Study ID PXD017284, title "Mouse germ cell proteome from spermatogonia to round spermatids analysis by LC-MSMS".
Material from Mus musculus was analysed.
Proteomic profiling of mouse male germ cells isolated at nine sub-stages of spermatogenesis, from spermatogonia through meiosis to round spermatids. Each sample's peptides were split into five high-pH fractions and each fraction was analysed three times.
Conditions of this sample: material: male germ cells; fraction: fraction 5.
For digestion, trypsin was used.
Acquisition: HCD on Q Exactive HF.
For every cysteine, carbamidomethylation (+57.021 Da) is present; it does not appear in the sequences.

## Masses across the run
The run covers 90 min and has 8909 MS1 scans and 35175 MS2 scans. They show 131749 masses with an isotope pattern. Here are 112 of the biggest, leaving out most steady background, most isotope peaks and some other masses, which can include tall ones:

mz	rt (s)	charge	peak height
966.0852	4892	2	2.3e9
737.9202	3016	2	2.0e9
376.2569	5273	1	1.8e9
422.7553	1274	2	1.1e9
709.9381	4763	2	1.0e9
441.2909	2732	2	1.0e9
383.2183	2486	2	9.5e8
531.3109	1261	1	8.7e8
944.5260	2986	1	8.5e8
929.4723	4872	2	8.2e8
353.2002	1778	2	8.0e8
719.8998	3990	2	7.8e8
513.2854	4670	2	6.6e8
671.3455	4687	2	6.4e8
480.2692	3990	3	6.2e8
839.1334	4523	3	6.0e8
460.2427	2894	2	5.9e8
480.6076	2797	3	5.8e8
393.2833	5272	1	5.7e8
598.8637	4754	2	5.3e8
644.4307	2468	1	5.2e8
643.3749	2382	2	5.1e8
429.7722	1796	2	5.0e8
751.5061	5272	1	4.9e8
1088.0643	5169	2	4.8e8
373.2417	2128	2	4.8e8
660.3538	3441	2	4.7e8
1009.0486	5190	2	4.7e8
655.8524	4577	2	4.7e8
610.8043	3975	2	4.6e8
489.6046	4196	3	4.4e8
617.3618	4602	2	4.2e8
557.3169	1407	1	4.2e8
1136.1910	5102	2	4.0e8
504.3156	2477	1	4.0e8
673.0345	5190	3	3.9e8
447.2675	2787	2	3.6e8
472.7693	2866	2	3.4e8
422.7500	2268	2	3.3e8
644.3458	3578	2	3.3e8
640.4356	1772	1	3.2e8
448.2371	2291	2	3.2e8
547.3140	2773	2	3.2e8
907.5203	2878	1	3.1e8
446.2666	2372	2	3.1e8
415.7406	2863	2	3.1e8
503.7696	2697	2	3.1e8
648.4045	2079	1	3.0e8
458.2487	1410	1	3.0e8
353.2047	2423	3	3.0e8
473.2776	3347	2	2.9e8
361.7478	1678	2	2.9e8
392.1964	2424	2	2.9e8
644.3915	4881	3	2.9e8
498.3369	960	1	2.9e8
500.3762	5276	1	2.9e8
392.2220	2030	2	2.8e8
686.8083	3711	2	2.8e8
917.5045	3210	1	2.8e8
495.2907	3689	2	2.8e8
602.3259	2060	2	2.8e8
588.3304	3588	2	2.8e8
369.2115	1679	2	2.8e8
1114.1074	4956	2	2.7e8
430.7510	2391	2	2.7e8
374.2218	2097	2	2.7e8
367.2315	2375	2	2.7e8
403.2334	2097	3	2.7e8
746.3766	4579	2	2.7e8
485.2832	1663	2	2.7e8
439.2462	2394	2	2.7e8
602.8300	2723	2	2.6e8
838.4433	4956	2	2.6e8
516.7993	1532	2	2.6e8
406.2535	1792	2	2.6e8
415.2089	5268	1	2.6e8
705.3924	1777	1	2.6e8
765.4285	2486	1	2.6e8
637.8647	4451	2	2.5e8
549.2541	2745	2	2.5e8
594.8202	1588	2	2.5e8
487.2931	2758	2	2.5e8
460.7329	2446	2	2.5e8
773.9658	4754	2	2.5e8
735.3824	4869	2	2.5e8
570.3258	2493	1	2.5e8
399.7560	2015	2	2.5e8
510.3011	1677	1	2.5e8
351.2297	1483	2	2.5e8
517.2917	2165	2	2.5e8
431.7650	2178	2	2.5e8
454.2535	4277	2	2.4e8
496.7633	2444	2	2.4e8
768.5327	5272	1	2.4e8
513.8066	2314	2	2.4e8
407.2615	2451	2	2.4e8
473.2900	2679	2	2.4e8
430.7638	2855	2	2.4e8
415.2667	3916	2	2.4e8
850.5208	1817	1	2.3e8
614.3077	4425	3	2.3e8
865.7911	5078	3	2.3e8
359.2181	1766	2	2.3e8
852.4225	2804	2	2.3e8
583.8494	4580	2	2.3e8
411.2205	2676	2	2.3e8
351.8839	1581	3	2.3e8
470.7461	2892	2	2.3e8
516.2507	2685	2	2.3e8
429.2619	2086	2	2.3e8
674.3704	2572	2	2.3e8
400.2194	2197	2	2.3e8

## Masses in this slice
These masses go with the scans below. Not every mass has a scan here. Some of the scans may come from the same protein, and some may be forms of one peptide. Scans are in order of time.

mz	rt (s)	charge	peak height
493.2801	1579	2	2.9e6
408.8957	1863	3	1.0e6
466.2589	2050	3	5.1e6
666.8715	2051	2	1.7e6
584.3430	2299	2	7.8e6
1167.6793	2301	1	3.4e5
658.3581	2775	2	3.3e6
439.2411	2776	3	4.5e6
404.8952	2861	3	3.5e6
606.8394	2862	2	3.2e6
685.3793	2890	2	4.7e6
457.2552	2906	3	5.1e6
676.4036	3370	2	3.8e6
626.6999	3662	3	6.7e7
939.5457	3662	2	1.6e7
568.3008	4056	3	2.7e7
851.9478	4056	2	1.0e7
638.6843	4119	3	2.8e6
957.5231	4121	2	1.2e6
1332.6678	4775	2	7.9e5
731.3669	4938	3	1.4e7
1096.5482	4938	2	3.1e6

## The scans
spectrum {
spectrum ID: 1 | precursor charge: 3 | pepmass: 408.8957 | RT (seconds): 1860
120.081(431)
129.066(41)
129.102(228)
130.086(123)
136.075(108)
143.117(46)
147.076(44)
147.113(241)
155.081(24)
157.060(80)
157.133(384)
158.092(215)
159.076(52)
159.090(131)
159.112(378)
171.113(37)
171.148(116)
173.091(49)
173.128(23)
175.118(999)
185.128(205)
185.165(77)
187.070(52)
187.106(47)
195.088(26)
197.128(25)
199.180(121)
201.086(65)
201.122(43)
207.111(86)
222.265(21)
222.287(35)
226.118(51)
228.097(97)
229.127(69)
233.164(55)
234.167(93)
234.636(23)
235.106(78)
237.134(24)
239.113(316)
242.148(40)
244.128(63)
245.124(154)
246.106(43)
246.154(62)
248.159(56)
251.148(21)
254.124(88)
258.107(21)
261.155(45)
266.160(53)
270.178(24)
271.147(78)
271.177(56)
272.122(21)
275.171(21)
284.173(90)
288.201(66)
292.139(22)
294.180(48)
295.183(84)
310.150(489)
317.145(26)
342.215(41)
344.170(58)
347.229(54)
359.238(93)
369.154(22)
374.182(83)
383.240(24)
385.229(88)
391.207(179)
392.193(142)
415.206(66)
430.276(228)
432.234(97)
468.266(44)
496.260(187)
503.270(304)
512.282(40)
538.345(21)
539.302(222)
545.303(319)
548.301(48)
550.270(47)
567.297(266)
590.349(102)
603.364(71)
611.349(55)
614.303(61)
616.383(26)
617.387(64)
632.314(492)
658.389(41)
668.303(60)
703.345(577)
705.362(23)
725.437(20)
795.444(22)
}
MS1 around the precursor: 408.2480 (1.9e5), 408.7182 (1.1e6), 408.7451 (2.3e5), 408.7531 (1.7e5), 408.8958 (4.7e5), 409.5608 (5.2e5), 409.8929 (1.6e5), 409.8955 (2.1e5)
ID: NRPQALDAALR
Match confidence: 0.99
From: ATPase family gene 2 protein homolog A (Afg2a, Q3UMC0)
Assignments:
* 158.09 = y1-NH3
* 175.12 = y1
* 254.12 = b2-NH3
* 258.11 = internal-DAA
* 271.15 = b2
* 271.18 = y2-NH3
* 288.20 = y2
* 342.22 = y3-NH3
* 359.24 = y3
* 430.28 = y4
* 468.27 = a4
* 496.26 = b4
* 539.30 = a5
* 545.30 = y5
* 550.27 = b5-NH3
* 567.30 = b5
* 658.39 = y6

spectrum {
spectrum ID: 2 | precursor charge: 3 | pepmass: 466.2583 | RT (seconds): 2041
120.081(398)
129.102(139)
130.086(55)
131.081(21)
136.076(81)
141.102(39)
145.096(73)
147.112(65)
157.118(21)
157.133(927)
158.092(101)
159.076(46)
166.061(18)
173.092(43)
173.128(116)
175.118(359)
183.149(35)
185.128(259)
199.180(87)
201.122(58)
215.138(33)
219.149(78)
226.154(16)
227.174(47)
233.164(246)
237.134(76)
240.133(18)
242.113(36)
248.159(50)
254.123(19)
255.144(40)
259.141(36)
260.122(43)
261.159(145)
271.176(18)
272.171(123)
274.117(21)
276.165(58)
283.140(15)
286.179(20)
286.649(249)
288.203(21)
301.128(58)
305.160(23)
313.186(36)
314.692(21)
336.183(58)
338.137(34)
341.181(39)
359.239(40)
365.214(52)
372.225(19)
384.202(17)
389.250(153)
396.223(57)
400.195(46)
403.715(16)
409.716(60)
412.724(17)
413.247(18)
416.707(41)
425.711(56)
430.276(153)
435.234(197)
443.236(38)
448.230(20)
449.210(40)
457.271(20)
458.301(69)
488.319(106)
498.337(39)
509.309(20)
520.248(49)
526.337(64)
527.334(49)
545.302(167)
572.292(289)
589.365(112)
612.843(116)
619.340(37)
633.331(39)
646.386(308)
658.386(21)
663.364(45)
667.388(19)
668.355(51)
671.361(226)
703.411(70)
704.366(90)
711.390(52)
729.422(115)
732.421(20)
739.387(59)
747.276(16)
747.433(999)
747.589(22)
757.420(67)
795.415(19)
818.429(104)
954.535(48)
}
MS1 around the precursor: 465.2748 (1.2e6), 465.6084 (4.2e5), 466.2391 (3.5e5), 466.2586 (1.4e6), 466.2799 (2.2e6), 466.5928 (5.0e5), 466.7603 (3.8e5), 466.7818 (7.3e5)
Compared with scan 1, this peptide measures about 172.09 Da heavier. Recurring here: scan 1's y1, y2, y3, y4, y5 and y6. Shifted by that mass: scan 1's b2 to 443.24 (b4 here), b5 to 739.39 (b7 here).
ID: ATNRPQALDAALR
Match confidence: 0.99
From: ATPase family gene 2 protein homolog A (Afg2a, Q3UMC0)
Assignments:
* 145.10 = a2
* 158.09 = y1-NH3
* 173.09 = b2
* 175.12 = y1
* 259.14 = a3
* 271.18 = y2-NH3
* 288.20 = y2
* 359.24 = y3
* 365.21 = y7^2
* 413.25 = y4-NH3
* 430.28 = y4
* 443.24 = b4
* 545.30 = y5
* 612.84 = y11^2
* 658.39 = y6
* 663.36 = y12^2
* 711.39 = a7
* 729.42 = y7
* 739.39 = b7
* 954.54 = y9

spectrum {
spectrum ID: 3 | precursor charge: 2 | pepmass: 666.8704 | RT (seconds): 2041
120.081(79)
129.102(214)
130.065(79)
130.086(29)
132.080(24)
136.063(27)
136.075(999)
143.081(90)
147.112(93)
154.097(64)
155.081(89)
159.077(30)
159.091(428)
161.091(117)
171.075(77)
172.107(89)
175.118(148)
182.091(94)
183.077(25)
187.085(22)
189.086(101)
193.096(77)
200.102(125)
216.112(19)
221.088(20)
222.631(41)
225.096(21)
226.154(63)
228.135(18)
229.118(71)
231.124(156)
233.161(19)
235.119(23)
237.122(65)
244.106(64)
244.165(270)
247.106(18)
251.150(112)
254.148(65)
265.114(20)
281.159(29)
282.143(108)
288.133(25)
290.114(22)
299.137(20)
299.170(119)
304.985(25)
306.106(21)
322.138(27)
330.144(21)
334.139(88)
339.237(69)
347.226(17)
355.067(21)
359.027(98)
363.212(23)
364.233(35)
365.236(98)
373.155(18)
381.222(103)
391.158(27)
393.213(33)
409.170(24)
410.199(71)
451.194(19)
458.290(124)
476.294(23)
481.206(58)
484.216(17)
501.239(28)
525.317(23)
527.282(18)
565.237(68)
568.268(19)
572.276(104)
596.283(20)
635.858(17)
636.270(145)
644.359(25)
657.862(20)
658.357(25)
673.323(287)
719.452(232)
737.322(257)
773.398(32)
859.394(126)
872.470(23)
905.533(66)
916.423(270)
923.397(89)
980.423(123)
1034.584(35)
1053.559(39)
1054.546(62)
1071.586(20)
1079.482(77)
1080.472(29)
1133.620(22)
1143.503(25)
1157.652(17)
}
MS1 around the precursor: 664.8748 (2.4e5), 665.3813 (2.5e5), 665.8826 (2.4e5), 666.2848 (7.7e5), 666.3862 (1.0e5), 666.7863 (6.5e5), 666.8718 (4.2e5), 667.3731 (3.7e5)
ID: QAVEWPLKHPK
Match confidence: 0.99
From: ATPase family gene 2 protein homolog A (Afg2a, Q3UMC0)
Assignments:
* 129.10 = y1-H2O
* 130.09 = y1-NH3
* 147.11 = y1
* 159.09 = Imm-W
* 172.11 = a2
* 182.09 = b2-H2O
* 183.08 = b2-NH3
* 200.10 = b2
* 226.15 = y2-H2O
* 244.17 = y2
* 281.16 = b3-H2O
* 282.14 = b3-NH3
* 299.17 = b3
* 339.24 = internal-PLK
* 363.21 = y3-H2O
* 381.22 = y3
* 410.20 = b4-H2O
* 476.29 = internal-PLKH
* 525.32 = internal-WPLK
* 596.28 = b5-H2O
* 657.86 = prec-H2O^2
* 658.36 = prec-NH3^2
* 719.45 = y6
* 905.53 = y7
* 1034.58 = y8

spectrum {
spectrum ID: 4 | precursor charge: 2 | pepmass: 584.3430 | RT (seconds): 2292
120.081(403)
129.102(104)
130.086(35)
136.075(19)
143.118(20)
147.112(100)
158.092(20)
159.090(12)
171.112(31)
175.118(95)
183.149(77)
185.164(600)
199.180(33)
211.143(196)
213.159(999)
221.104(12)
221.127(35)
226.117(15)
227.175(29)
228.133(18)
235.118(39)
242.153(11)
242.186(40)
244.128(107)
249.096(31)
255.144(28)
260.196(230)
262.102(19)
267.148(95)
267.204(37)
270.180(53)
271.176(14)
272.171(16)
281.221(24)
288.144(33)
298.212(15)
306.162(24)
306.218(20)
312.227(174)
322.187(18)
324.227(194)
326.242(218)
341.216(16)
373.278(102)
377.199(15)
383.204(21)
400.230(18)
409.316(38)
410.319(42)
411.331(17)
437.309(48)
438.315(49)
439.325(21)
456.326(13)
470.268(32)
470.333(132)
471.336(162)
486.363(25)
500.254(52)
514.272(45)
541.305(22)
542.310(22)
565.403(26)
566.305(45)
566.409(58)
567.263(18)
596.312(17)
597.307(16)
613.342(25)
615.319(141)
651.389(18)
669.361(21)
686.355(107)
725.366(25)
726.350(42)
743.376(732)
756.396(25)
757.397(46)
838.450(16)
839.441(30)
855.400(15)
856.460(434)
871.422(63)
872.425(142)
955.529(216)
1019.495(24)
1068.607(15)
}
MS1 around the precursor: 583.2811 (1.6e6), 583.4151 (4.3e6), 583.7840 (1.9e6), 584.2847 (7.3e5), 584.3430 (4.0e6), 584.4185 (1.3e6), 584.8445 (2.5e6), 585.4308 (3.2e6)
ID: VLVLGATNRPQ
Match confidence: 0.99
From: ATPase family gene 2 protein homolog A (Afg2a, Q3UMC0)
Assignments:
* 143.12 = internal-LG-CO
* 171.11 = internal-LG
* 185.16 = a2
* 213.16 = b2
* 226.12 = y2-H2O
* 244.13 = y2
* 270.18 = internal-VLG
* 312.23 = b3
* 326.24 = internal-LVL
* 341.22 = internal-VLGA
* 383.20 = y3-NH3
* 400.23 = y3
* 514.27 = y4
* 597.31 = y5-H2O
* 615.32 = y5
* 686.36 = y6
* 725.37 = y7-H2O
* 726.35 = y7-NH3
* 743.38 = y7
* 838.45 = y8-H2O
* 839.44 = y8-NH3
* 856.46 = y8
* 955.53 = y9
* 1068.61 = y10

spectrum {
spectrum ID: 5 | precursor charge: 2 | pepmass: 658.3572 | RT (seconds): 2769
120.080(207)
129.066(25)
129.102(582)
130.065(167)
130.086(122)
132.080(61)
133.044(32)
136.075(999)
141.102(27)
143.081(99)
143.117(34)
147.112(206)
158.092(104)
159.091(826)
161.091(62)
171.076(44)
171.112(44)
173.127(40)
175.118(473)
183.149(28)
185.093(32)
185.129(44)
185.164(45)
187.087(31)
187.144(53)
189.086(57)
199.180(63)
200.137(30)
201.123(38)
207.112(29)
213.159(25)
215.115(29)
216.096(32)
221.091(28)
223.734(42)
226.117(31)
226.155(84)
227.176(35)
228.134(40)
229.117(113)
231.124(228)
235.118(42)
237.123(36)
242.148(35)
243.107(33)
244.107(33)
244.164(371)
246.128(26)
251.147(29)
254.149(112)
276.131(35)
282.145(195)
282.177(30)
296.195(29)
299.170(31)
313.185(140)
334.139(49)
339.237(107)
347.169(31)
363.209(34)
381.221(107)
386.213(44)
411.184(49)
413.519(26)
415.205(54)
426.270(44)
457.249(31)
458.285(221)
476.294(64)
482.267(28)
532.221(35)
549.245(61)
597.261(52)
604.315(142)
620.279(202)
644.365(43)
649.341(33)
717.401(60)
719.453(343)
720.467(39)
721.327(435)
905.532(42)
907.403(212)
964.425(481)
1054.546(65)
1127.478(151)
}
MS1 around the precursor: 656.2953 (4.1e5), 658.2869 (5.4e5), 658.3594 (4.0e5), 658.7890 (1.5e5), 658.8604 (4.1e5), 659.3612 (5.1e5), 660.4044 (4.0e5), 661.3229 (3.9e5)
Against scan 3, the neutral mass is about 17.03 Da lighter. Shared peaks include that scan's y1, y2, y3, y6 and y7. Shifted by that mass: that scan's b3 to 282.15.
ID: [Gln->pyro-Glu]-QAVEWPLKHPK
Match confidence: 0.95
From: ATPase family gene 2 protein homolog A (Afg2a, Q3UMC0)
Assignments:
* 129.10 = y1-H2O
* 130.09 = y1-NH3
* 147.11 = y1
* 159.09 = Imm-W
* 226.16 = y2-H2O
* 244.16 = y2
* 254.15 = a3
* 282.15 = b3
* 339.24 = internal-PLK
* 363.21 = y3-H2O
* 381.22 = y3
* 411.18 = b4
* 476.29 = internal-PLKH
* 597.26 = b5
* 719.45 = y6
* 905.53 = y7
* 1054.55 = b9-H2O

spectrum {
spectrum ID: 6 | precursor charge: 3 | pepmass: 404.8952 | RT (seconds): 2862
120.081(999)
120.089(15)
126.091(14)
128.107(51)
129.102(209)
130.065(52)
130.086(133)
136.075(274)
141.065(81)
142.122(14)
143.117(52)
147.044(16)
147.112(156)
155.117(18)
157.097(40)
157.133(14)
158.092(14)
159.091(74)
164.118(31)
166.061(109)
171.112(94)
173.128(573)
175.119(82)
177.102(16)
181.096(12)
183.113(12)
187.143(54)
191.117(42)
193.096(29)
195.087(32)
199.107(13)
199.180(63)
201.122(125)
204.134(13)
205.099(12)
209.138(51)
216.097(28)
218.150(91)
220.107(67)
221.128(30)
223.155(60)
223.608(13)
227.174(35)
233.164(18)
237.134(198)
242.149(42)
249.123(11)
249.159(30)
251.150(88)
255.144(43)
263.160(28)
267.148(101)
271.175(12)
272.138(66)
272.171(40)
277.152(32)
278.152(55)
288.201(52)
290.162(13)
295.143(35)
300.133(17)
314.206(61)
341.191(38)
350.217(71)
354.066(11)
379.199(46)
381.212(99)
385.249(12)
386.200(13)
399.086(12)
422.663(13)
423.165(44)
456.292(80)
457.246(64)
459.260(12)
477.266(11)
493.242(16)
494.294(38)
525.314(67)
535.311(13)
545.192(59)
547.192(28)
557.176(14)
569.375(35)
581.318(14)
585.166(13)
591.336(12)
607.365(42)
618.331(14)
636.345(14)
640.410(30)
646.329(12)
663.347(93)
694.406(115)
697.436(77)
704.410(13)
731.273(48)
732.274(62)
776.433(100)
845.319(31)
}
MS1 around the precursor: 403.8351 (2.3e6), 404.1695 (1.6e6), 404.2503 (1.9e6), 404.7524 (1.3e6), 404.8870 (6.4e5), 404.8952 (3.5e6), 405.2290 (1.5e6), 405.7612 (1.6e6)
ID: SLVHLGLNTMK
Match confidence: 0.99
From: ATPase family gene 2 protein homolog A (Afg2a, Q3UMC0)
Assignments:
* 129.10 = y1-H2O
* 130.09 = y1-NH3
* 147.11 = y1
* 173.13 = a2
* 181.10 = y3-H2O^2
* 183.11 = b2-H2O
* 201.12 = b2
* 278.15 = y2
* 350.22 = internal-LVH
* 379.20 = y3
* 386.20 = internal-GLNT
* 457.25 = y8^2
* 459.26 = b9-H2O^2
* 493.24 = y4
* 663.35 = y6
* 776.43 = y7

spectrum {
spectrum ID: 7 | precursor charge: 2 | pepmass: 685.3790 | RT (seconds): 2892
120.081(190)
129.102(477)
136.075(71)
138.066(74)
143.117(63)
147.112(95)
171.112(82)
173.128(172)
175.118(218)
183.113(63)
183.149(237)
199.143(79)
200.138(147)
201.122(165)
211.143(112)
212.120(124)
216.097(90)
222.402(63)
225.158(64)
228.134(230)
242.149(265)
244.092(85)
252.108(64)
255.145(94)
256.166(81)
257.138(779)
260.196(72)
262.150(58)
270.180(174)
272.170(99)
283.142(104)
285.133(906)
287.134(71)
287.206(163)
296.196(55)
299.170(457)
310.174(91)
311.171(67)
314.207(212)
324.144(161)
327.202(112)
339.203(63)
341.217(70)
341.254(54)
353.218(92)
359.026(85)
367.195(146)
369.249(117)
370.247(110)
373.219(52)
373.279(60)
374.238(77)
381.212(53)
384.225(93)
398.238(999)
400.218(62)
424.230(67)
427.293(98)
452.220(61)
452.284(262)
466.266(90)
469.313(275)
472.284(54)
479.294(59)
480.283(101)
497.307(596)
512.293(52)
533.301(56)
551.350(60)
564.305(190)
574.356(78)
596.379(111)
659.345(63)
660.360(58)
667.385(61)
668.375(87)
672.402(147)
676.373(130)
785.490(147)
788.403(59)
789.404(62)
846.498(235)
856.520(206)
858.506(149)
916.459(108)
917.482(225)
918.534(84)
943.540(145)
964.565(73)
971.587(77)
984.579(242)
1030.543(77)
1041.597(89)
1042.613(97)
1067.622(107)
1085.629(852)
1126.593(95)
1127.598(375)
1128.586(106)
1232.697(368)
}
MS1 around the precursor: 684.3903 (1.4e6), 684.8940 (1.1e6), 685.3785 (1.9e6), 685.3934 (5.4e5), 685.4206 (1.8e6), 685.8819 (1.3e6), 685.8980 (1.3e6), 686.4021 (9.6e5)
ID: HFTQALSIVTPR
Match confidence: 0.99
From: ATPase family gene 2 protein homolog A (Afg2a, Q3UMC0)
Assignments:
* 120.08 = Imm-F
* 175.12 = y1
* 255.15 = y2-NH3
* 257.14 = a2
* 272.17 = y2
* 285.13 = b2
* 296.20 = internal-LSI-H2O
* 314.21 = internal-LSI
* 373.22 = y3
* 472.28 = y4
* 672.40 = y6
* 676.37 = prec-H2O^2
* 785.49 = y7
* 856.52 = y8
* 984.58 = y9
* 1067.62 = y10-H2O
* 1085.63 = y10
* 1232.70 = y11
Probable second peptide in the scan: LSQALGNITVVQK (2+, m/z 685.90): y1 147.11, b2 201.12, y3 374.24, b4 400.22, y5 574.36, y8 858.51, y9 971.59

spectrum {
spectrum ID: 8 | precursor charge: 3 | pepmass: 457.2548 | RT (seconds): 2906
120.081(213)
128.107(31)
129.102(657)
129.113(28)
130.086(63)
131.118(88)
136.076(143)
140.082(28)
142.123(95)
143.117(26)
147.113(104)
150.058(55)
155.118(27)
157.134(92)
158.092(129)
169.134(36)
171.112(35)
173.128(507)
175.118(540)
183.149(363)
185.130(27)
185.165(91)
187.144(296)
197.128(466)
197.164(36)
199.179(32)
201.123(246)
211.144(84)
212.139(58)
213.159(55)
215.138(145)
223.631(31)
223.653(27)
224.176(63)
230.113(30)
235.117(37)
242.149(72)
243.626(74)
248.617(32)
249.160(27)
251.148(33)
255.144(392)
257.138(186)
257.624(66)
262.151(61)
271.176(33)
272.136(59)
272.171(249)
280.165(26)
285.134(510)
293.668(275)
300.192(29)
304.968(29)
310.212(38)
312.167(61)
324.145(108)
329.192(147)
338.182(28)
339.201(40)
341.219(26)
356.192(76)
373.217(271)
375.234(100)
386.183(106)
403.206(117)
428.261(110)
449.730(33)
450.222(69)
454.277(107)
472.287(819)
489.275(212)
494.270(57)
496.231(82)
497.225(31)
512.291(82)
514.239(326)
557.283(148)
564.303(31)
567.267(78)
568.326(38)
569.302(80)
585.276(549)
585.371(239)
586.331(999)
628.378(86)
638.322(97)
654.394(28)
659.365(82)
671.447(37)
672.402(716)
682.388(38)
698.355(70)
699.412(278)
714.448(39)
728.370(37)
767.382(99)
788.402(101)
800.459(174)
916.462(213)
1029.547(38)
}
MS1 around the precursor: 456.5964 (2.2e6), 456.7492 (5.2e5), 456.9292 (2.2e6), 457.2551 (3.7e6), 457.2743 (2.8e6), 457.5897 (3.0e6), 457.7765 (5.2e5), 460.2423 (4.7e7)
Same neutral mass as scan 7, in a different charge state and at about the same time. Recurring here: scan 7's b2, y1, y2, y3, y4 and y6.
ID: HFTQALSIVTPR
Match confidence: 0.99
From: ATPase family gene 2 protein homolog A (Afg2a, Q3UMC0)
Assignments:
* 120.08 = Imm-F
* 129.11 = Imm-R
* 157.13 = internal-AL-CO
* 158.09 = y1-NH3
* 173.13 = internal-LS-CO
* 175.12 = y1
* 185.13 = internal-AL
* 185.17 = internal-IV-CO
* 201.12 = internal-LS
* 213.16 = internal-IV
* 230.11 = internal-TQ
* 248.62 = b4-H2O^2
* 255.14 = y2-NH3
* 257.14 = a2
* 257.62 = b4^2
* 272.17 = y2
* 285.13 = b2
* 300.19 = internal-SIV
* 356.19 = y3-NH3
* 373.22 = y3
* 386.18 = b3
* 454.28 = y4-H2O
* 472.29 = y4
* 496.23 = b4-H2O
* 514.24 = b4
* 557.28 = a5
* 567.27 = b5-H2O
* 585.28 = b5
* 585.37 = y5
* 654.39 = y6-H2O
* 672.40 = y6
* 698.36 = b6
* 767.38 = b7-H2O
Probable second peptide in the scan: KLPIQEFHLSR (3+, m/z 456.60): y2 262.15, y3 375.23, y4 512.29, y6 788.40, y7 916.46, y8 1029.55

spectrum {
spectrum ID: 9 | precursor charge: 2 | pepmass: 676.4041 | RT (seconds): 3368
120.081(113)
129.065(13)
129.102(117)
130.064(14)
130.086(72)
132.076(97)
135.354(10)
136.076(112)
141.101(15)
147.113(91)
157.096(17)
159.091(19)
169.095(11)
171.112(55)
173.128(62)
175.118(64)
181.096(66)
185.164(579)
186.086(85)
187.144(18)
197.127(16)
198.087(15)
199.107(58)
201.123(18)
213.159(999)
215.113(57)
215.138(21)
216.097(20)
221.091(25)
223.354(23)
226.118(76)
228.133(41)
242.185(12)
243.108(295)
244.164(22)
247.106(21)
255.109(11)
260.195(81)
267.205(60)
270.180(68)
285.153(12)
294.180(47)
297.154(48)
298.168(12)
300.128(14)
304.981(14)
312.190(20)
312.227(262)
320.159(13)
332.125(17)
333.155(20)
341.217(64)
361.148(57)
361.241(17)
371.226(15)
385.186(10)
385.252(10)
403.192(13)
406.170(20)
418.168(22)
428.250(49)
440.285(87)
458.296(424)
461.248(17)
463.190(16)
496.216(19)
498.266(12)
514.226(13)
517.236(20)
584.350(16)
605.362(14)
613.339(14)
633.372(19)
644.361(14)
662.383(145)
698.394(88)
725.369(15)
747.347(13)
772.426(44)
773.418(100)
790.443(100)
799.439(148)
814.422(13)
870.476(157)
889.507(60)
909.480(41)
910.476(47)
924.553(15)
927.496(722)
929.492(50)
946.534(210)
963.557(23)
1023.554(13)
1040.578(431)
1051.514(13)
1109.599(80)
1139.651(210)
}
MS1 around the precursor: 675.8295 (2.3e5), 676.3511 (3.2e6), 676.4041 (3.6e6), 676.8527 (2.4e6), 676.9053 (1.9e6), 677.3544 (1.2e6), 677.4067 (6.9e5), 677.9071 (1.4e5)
Against scan 4, this peptide measures about 184.12 Da heavier. Recurring here: that scan's b2 and b3. Shifted by that mass: scan 4's y2 to 428.25 (y4 here), y3 to 584.35 (y5 here), y4 to 698.39 (y6 here), y5 to 799.44 (y7 here), y6 to 870.48 (y8 here).
ID: VLVLGATNRPQAL
Match confidence: 0.99
From: ATPase family gene 2 protein homolog A (Afg2a, Q3UMC0)
Assignments:
* 129.07 = internal-GA
* 171.11 = internal-LG
* 185.16 = a2
* 198.09 = internal-TN-H2O
* 213.16 = b2
* 216.10 = internal-TN
* 226.12 = internal-PQ
* 270.18 = internal-VLG
* 297.15 = internal-PQA
* 312.23 = b3
* 341.22 = internal-VLGA
* 428.25 = y4
* 584.35 = y5
* 698.39 = y6
* 799.44 = y7
* 870.48 = y8
* 909.48 = y9-H2O
* 910.48 = y9-NH3
* 924.55 = b9
* 927.50 = y9
* 1023.55 = y10-NH3
* 1040.58 = y10
* 1139.65 = y11

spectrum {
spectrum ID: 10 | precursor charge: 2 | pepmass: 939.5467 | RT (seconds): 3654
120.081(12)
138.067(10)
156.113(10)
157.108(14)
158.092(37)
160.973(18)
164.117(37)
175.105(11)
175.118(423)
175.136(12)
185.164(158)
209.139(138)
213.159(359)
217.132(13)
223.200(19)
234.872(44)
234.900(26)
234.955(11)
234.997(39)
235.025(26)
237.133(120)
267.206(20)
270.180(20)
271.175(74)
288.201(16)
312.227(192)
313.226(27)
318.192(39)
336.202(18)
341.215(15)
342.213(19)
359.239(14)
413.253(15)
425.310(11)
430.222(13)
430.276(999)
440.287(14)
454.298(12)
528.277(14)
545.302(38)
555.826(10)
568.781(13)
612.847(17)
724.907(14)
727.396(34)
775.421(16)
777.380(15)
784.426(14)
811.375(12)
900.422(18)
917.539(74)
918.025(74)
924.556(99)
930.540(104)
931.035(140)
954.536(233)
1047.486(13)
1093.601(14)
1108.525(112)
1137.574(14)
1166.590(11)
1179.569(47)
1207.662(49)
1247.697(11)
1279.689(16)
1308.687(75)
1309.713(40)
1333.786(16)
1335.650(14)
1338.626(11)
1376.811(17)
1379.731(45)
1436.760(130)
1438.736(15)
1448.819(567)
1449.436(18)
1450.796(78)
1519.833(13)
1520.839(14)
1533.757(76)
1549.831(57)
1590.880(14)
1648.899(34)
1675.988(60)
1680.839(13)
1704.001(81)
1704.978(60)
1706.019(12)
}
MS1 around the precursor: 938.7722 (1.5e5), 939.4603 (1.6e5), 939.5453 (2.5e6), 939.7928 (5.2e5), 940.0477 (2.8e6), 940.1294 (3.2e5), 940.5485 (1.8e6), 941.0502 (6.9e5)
Against scan 2, the neutral mass is about 481.33 Da heavier. Shared peaks include scan 2's y1, y2, y3, y4, y5, y9 and y11^2. Moved by the same mass: that scan's b4 to 924.56 (b9 here).
ID: VLVLGATNRPQALDAALR
Match confidence: 0.99
From: ATPase family gene 2 protein homolog A (Afg2a, Q3UMC0)
Assignments:
* 157.11 = y1-H2O
* 158.09 = y1-NH3
* 175.12 = y1
* 185.16 = a2
* 213.16 = b2
* 270.18 = internal-VLG
* 271.18 = y2-NH3
* 288.20 = y2
* 312.23 = b3
* 341.22 = internal-VLGA
* 342.21 = y3-NH3
* 359.24 = y3
* 413.25 = y4-NH3
* 425.31 = b4
* 430.28 = y4
* 528.28 = y5-NH3
* 545.30 = y5
* 555.83 = y10^2
* 612.85 = y11^2
* 724.91 = b14^2
* 727.40 = y14^2
* 775.42 = y15-NH3^2
* 924.56 = b9
* 930.54 = prec-H2O^2
* 931.04 = prec-NH3^2
* 954.54 = y9
* 1093.60 = y10-NH3
* 1207.66 = y11-NH3
* 1308.69 = y12-NH3
* 1333.79 = b13
* 1379.73 = y13-NH3
* 1436.76 = y14-NH3
* 1448.82 = b14
* 1519.83 = b15
* 1520.84 = b15 M+1
* 1549.83 = y15-NH3
* 1590.88 = b16
* 1648.90 = y16-NH3
* 1675.99 = a17
* 1704.00 = b17

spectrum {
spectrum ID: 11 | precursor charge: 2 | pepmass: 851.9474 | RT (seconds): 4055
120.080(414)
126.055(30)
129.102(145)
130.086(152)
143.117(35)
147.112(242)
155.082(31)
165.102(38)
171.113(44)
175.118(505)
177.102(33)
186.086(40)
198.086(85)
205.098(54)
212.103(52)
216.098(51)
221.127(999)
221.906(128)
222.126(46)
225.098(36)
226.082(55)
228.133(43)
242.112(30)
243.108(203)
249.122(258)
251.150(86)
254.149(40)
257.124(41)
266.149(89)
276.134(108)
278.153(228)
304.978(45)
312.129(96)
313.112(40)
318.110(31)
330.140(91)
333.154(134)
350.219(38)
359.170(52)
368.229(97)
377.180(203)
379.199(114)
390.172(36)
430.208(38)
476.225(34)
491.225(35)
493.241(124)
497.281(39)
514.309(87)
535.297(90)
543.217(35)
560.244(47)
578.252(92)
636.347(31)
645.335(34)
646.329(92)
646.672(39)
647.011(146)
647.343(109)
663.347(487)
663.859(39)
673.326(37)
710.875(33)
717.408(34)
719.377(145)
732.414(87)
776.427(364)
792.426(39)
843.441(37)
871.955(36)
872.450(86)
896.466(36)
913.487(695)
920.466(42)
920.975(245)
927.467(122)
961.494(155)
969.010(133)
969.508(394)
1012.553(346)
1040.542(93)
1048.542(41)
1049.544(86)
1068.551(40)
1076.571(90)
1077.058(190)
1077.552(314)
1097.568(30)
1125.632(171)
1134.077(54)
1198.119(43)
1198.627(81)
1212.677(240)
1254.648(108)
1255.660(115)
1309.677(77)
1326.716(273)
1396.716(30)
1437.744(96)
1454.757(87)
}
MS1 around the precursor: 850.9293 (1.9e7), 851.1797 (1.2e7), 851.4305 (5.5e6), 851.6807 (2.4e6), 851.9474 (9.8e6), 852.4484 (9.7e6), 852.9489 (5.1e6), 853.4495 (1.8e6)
Relative to scan 6, the neutral mass is about 490.22 Da heavier. The peaks in common include that scan's y1, y2, y3, y4, y6 and y7.
ID: TFQNSLVHLGLNTMK
Match confidence: 0.99
From: ATPase family gene 2 protein homolog A (Afg2a, Q3UMC0)
Assignments:
* 120.08 = Imm-F
* 129.10 = y1-H2O
* 130.09 = y1-NH3
* 143.12 = internal-LG-CO
* 147.11 = y1
* 171.11 = internal-LG
* 198.09 = internal-NT-H2O
* 216.10 = internal-NT
* 221.13 = a2
* 228.13 = internal-LN
* 243.11 = internal-QN
* 249.12 = b2
* 251.15 = internal-HL
* 276.13 = internal-FQ
* 278.15 = y2
* 312.13 = internal-QNS-H2O
* 330.14 = internal-QNS
* 350.22 = internal-LVH
* 359.17 = b3-H2O
* 377.18 = b3
* 379.20 = y3
* 491.23 = b4
* 493.24 = y4
* 560.24 = b5-H2O
* 578.25 = b5
* 645.34 = y6-H2O
* 646.33 = y6-NH3
* 663.35 = y6
* 663.86 = y12^2
* 673.33 = b6-H2O
* 719.38 = y13-NH3^2
* 776.43 = y7
* 792.43 = y14-H2O^2
* 843.44 = prec-NH3^2
* 896.47 = y8-NH3
* 913.49 = y8
* 927.47 = b8
* 1012.55 = y9
* 1040.54 = b9
* 1097.57 = b10
* 1125.63 = y10
* 1212.68 = y11
* 1309.68 = y12-NH3
* 1326.72 = y12
* 1437.74 = y13-NH3
* 1454.76 = y13
Probable second peptide in the scan: FGQAATMEGIGAIGGTPPAFNRPAPGAEFAPNKR (4+, m/z 850.43): y1 175.12, b2 205.10, b3 333.15, y4 514.31, y6 732.41, y12 1254.65

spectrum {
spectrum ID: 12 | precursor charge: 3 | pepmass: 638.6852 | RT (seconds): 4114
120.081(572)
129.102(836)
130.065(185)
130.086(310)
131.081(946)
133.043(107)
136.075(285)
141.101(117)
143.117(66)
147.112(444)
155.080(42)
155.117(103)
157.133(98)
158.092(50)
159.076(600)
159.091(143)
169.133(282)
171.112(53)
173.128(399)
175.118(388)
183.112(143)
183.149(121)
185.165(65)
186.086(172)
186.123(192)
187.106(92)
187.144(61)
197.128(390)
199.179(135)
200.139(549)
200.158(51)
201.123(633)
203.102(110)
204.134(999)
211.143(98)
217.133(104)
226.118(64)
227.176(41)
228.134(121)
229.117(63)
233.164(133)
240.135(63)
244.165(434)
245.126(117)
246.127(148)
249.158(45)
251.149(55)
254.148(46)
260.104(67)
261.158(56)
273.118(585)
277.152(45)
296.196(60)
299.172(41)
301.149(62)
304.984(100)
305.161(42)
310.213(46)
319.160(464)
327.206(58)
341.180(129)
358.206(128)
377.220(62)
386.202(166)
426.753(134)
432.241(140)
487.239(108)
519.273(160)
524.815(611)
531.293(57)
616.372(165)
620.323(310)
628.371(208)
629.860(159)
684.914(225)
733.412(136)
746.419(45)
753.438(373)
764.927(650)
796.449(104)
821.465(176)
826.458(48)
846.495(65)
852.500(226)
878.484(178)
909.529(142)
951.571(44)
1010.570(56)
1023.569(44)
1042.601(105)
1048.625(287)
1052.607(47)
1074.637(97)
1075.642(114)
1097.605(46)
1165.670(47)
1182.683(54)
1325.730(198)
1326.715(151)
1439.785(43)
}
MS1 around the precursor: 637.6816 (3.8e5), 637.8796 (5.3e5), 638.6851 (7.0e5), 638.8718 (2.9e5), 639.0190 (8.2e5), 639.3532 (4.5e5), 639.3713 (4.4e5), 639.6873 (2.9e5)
ID: SANICIGRPVLLTSLDGK
Match confidence: 0.99
From: ATPase family gene 2 protein homolog A (Afg2a, Q3UMC0)
Assignments:
* 129.10 = y1-H2O
* 130.09 = y1-NH3
* 131.08 = a2
* 133.04 = Imm-C(cam)
* 147.11 = y1
* 159.08 = b2
* 186.12 = y2-H2O
* 187.11 = y2-NH3
* 204.13 = y2
* 245.13 = a3
* 273.12 = b3
* 299.17 = internal-ANI
* 301.15 = y3-H2O
* 310.21 = internal-PVL
* 319.16 = y3
* 358.21 = y7-H2O^2
* 386.20 = b4
* 432.24 = y4
* 487.24 = internal-CIGR
* 519.27 = y5
* 620.32 = y6
* 628.37 = y12^2
* 684.91 = y13^2
* 733.41 = y7
* 764.93 = y14^2
* 821.47 = y15^2
* 846.50 = y8
* 878.48 = y16^2
* 1042.60 = y10

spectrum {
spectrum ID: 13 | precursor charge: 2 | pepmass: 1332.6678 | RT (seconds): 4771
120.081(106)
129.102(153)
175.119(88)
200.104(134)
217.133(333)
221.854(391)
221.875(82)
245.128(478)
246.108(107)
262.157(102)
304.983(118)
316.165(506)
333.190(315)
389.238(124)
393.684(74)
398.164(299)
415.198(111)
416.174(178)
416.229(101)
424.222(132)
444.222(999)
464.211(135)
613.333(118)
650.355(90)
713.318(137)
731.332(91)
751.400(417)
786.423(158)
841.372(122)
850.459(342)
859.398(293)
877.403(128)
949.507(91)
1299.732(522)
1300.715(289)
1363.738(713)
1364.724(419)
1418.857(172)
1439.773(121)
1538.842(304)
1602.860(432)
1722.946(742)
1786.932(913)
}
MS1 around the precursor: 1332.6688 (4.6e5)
ID: SGTSTPFAQPSPAAPGM[Oxidation]LVVTNFLEK with an M+1 precursor
Match confidence: 0.75
Next best: SGTSTPFAQPSPAAP[Oxidation]GMLVVTNFLEK with an M+1 precursor 0.15
From: ATPase family gene 2 protein homolog A (Afg2a, Q3UMC0)
Assignments for the leading candidate:
* 120.08 = Imm-F
* 129.10 = y1-H2O
* 246.11 = b3
* 316.17 = internal-PFA
* 389.24 = y3
* 415.20 = internal-PGM[Oxidation]L
* 416.17 = b5-H2O
* 444.22 = internal-PFAQ
* 613.33 = internal-PGM[Oxidation]LVV
* 650.36 = y5
* 731.33 = b8-H2O
* 751.40 = y6
* 850.46 = y7
* 859.40 = b9-H2O
* 877.40 = b9
* 949.51 = y18-NH3^2
* 1299.73 = y12-CH4SO
* 1363.74 = y12
* 1602.86 = y15
* 1722.95 = y17-CH4SO
* 1786.93 = y17

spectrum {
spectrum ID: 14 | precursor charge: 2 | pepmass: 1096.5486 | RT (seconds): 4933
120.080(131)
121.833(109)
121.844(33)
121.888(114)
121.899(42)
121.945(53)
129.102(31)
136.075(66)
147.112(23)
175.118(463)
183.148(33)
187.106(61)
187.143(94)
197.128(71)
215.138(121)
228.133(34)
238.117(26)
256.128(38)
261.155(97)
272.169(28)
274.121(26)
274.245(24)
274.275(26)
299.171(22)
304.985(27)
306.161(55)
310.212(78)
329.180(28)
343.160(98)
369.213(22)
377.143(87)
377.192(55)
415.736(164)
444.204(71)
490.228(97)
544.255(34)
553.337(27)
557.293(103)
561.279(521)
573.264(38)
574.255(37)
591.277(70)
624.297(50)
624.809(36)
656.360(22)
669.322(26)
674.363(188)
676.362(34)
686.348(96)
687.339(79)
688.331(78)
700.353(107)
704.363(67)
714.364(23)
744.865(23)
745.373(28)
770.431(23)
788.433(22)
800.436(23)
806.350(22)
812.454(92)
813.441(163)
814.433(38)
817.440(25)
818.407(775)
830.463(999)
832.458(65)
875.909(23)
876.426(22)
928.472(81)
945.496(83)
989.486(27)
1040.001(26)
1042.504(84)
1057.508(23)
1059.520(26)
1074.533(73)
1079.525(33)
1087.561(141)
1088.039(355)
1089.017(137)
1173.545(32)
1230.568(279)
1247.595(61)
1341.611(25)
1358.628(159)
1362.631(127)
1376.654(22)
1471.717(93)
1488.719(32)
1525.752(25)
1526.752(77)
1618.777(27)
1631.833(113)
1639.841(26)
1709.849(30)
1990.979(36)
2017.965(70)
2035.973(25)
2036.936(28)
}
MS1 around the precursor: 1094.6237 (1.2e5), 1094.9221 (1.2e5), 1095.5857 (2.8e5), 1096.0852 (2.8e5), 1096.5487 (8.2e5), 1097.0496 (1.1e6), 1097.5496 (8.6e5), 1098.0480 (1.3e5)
ID: ITLNDFLQGMNDIRPSAMR
Match confidence: 0.99
From: ATPase family gene 2 protein homolog A (Afg2a, Q3UMC0)
Assignments:
* 120.08 = Imm-F
* 175.12 = y1
* 187.14 = a2
* 197.13 = b2-H2O
* 215.14 = b2
* 228.13 = internal-LN
* 238.12 = internal-PSA-H2O
* 256.13 = internal-PSA
* 299.17 = internal-LQG
* 306.16 = y2
* 310.21 = b3-H2O
* 329.18 = internal-TLN
* 343.16 = internal-LND
* 377.14 = internal-NDF
* 377.19 = y3
* 444.20 = internal-TLND
* 490.23 = internal-LNDF
* 544.26 = y5-NH3
* 557.29 = b5
* 561.28 = y5
* 624.30 = y11^2
* 676.36 = a6
* 686.35 = b6-H2O
* 687.34 = b6-NH3
* 688.33 = y12^2
* 700.35 = y6-NH3
* 704.36 = b6
* 744.87 = y13^2
* 745.37 = y13^2 M+1
* 812.45 = y7-H2O
* 813.44 = y7-NH3
* 817.44 = b7
* 818.41 = y14^2
* 830.46 = y7
* 875.91 = y15^2
* 928.47 = b8-NH3
* 945.50 = b8
* 989.49 = y17^2
* 1040.00 = y18^2
* 1042.50 = y9-NH3
* 1059.52 = y9
* 1087.56 = prec-H2O^2
* 1088.04 = prec-NH3^2
* 1173.55 = y10-NH3
* 1230.57 = b11-NH3
* 1247.60 = b11
* 1358.63 = y12-NH3
* 1362.63 = b12
* 1471.72 = y13-NH3
* 1488.72 = y13
* 1618.78 = y14-NH3
* 1631.83 = b14
* 2017.97 = b18

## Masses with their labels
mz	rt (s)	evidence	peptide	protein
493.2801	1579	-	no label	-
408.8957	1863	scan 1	NRPQALDAALR	Afg2a
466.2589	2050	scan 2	ATNRPQALDAALR	Afg2a
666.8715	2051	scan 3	QAVEWPLKHPK	Afg2a
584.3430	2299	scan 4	VLVLGATNRPQ	Afg2a
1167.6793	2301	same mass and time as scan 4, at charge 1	VLVLGATNRPQ	Afg2a
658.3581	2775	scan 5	[Gln->pyro-Glu]-QAVEWPLKHPK	Afg2a
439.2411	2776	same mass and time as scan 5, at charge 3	[Gln->pyro-Glu]-QAVEWPLKHPK	Afg2a
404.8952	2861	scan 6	SLVHLGLNTMK	Afg2a
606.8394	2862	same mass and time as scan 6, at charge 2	SLVHLGLNTMK	Afg2a
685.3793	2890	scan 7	HFTQALSIVTPR	Afg2a
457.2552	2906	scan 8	HFTQALSIVTPR	Afg2a
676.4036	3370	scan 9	VLVLGATNRPQAL	Afg2a
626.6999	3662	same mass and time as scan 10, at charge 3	VLVLGATNRPQALDAALR	Afg2a
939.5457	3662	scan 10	VLVLGATNRPQALDAALR	Afg2a
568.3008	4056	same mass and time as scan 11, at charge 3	TFQNSLVHLGLNTMK	Afg2a
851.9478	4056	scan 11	TFQNSLVHLGLNTMK	Afg2a
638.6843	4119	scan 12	SANICIGRPVLLTSLDGK	Afg2a
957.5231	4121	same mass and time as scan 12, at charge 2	SANICIGRPVLLTSLDGK	Afg2a
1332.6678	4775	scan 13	SGTSTPFAQPSPAAPGM[Oxidation]LVVTNFLEK with an M+1 precursor (site uncertain)	Afg2a
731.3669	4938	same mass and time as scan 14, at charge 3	ITLNDFLQGMNDIRPSAMR	Afg2a
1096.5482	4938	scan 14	ITLNDFLQGMNDIRPSAMR	Afg2a

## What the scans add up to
- Scans 1, 2, 3, 4, 5, 6, 7, 8, 9, 10, 11, 12, 13 and 14: 12 peptides of ATPase family gene 2 protein homolog A (Afg2a, Q3UMC0). These scans cover residues 28-53, 61-93, 493-510, 597-615, 641-651 and 861-872 of its 893 residues.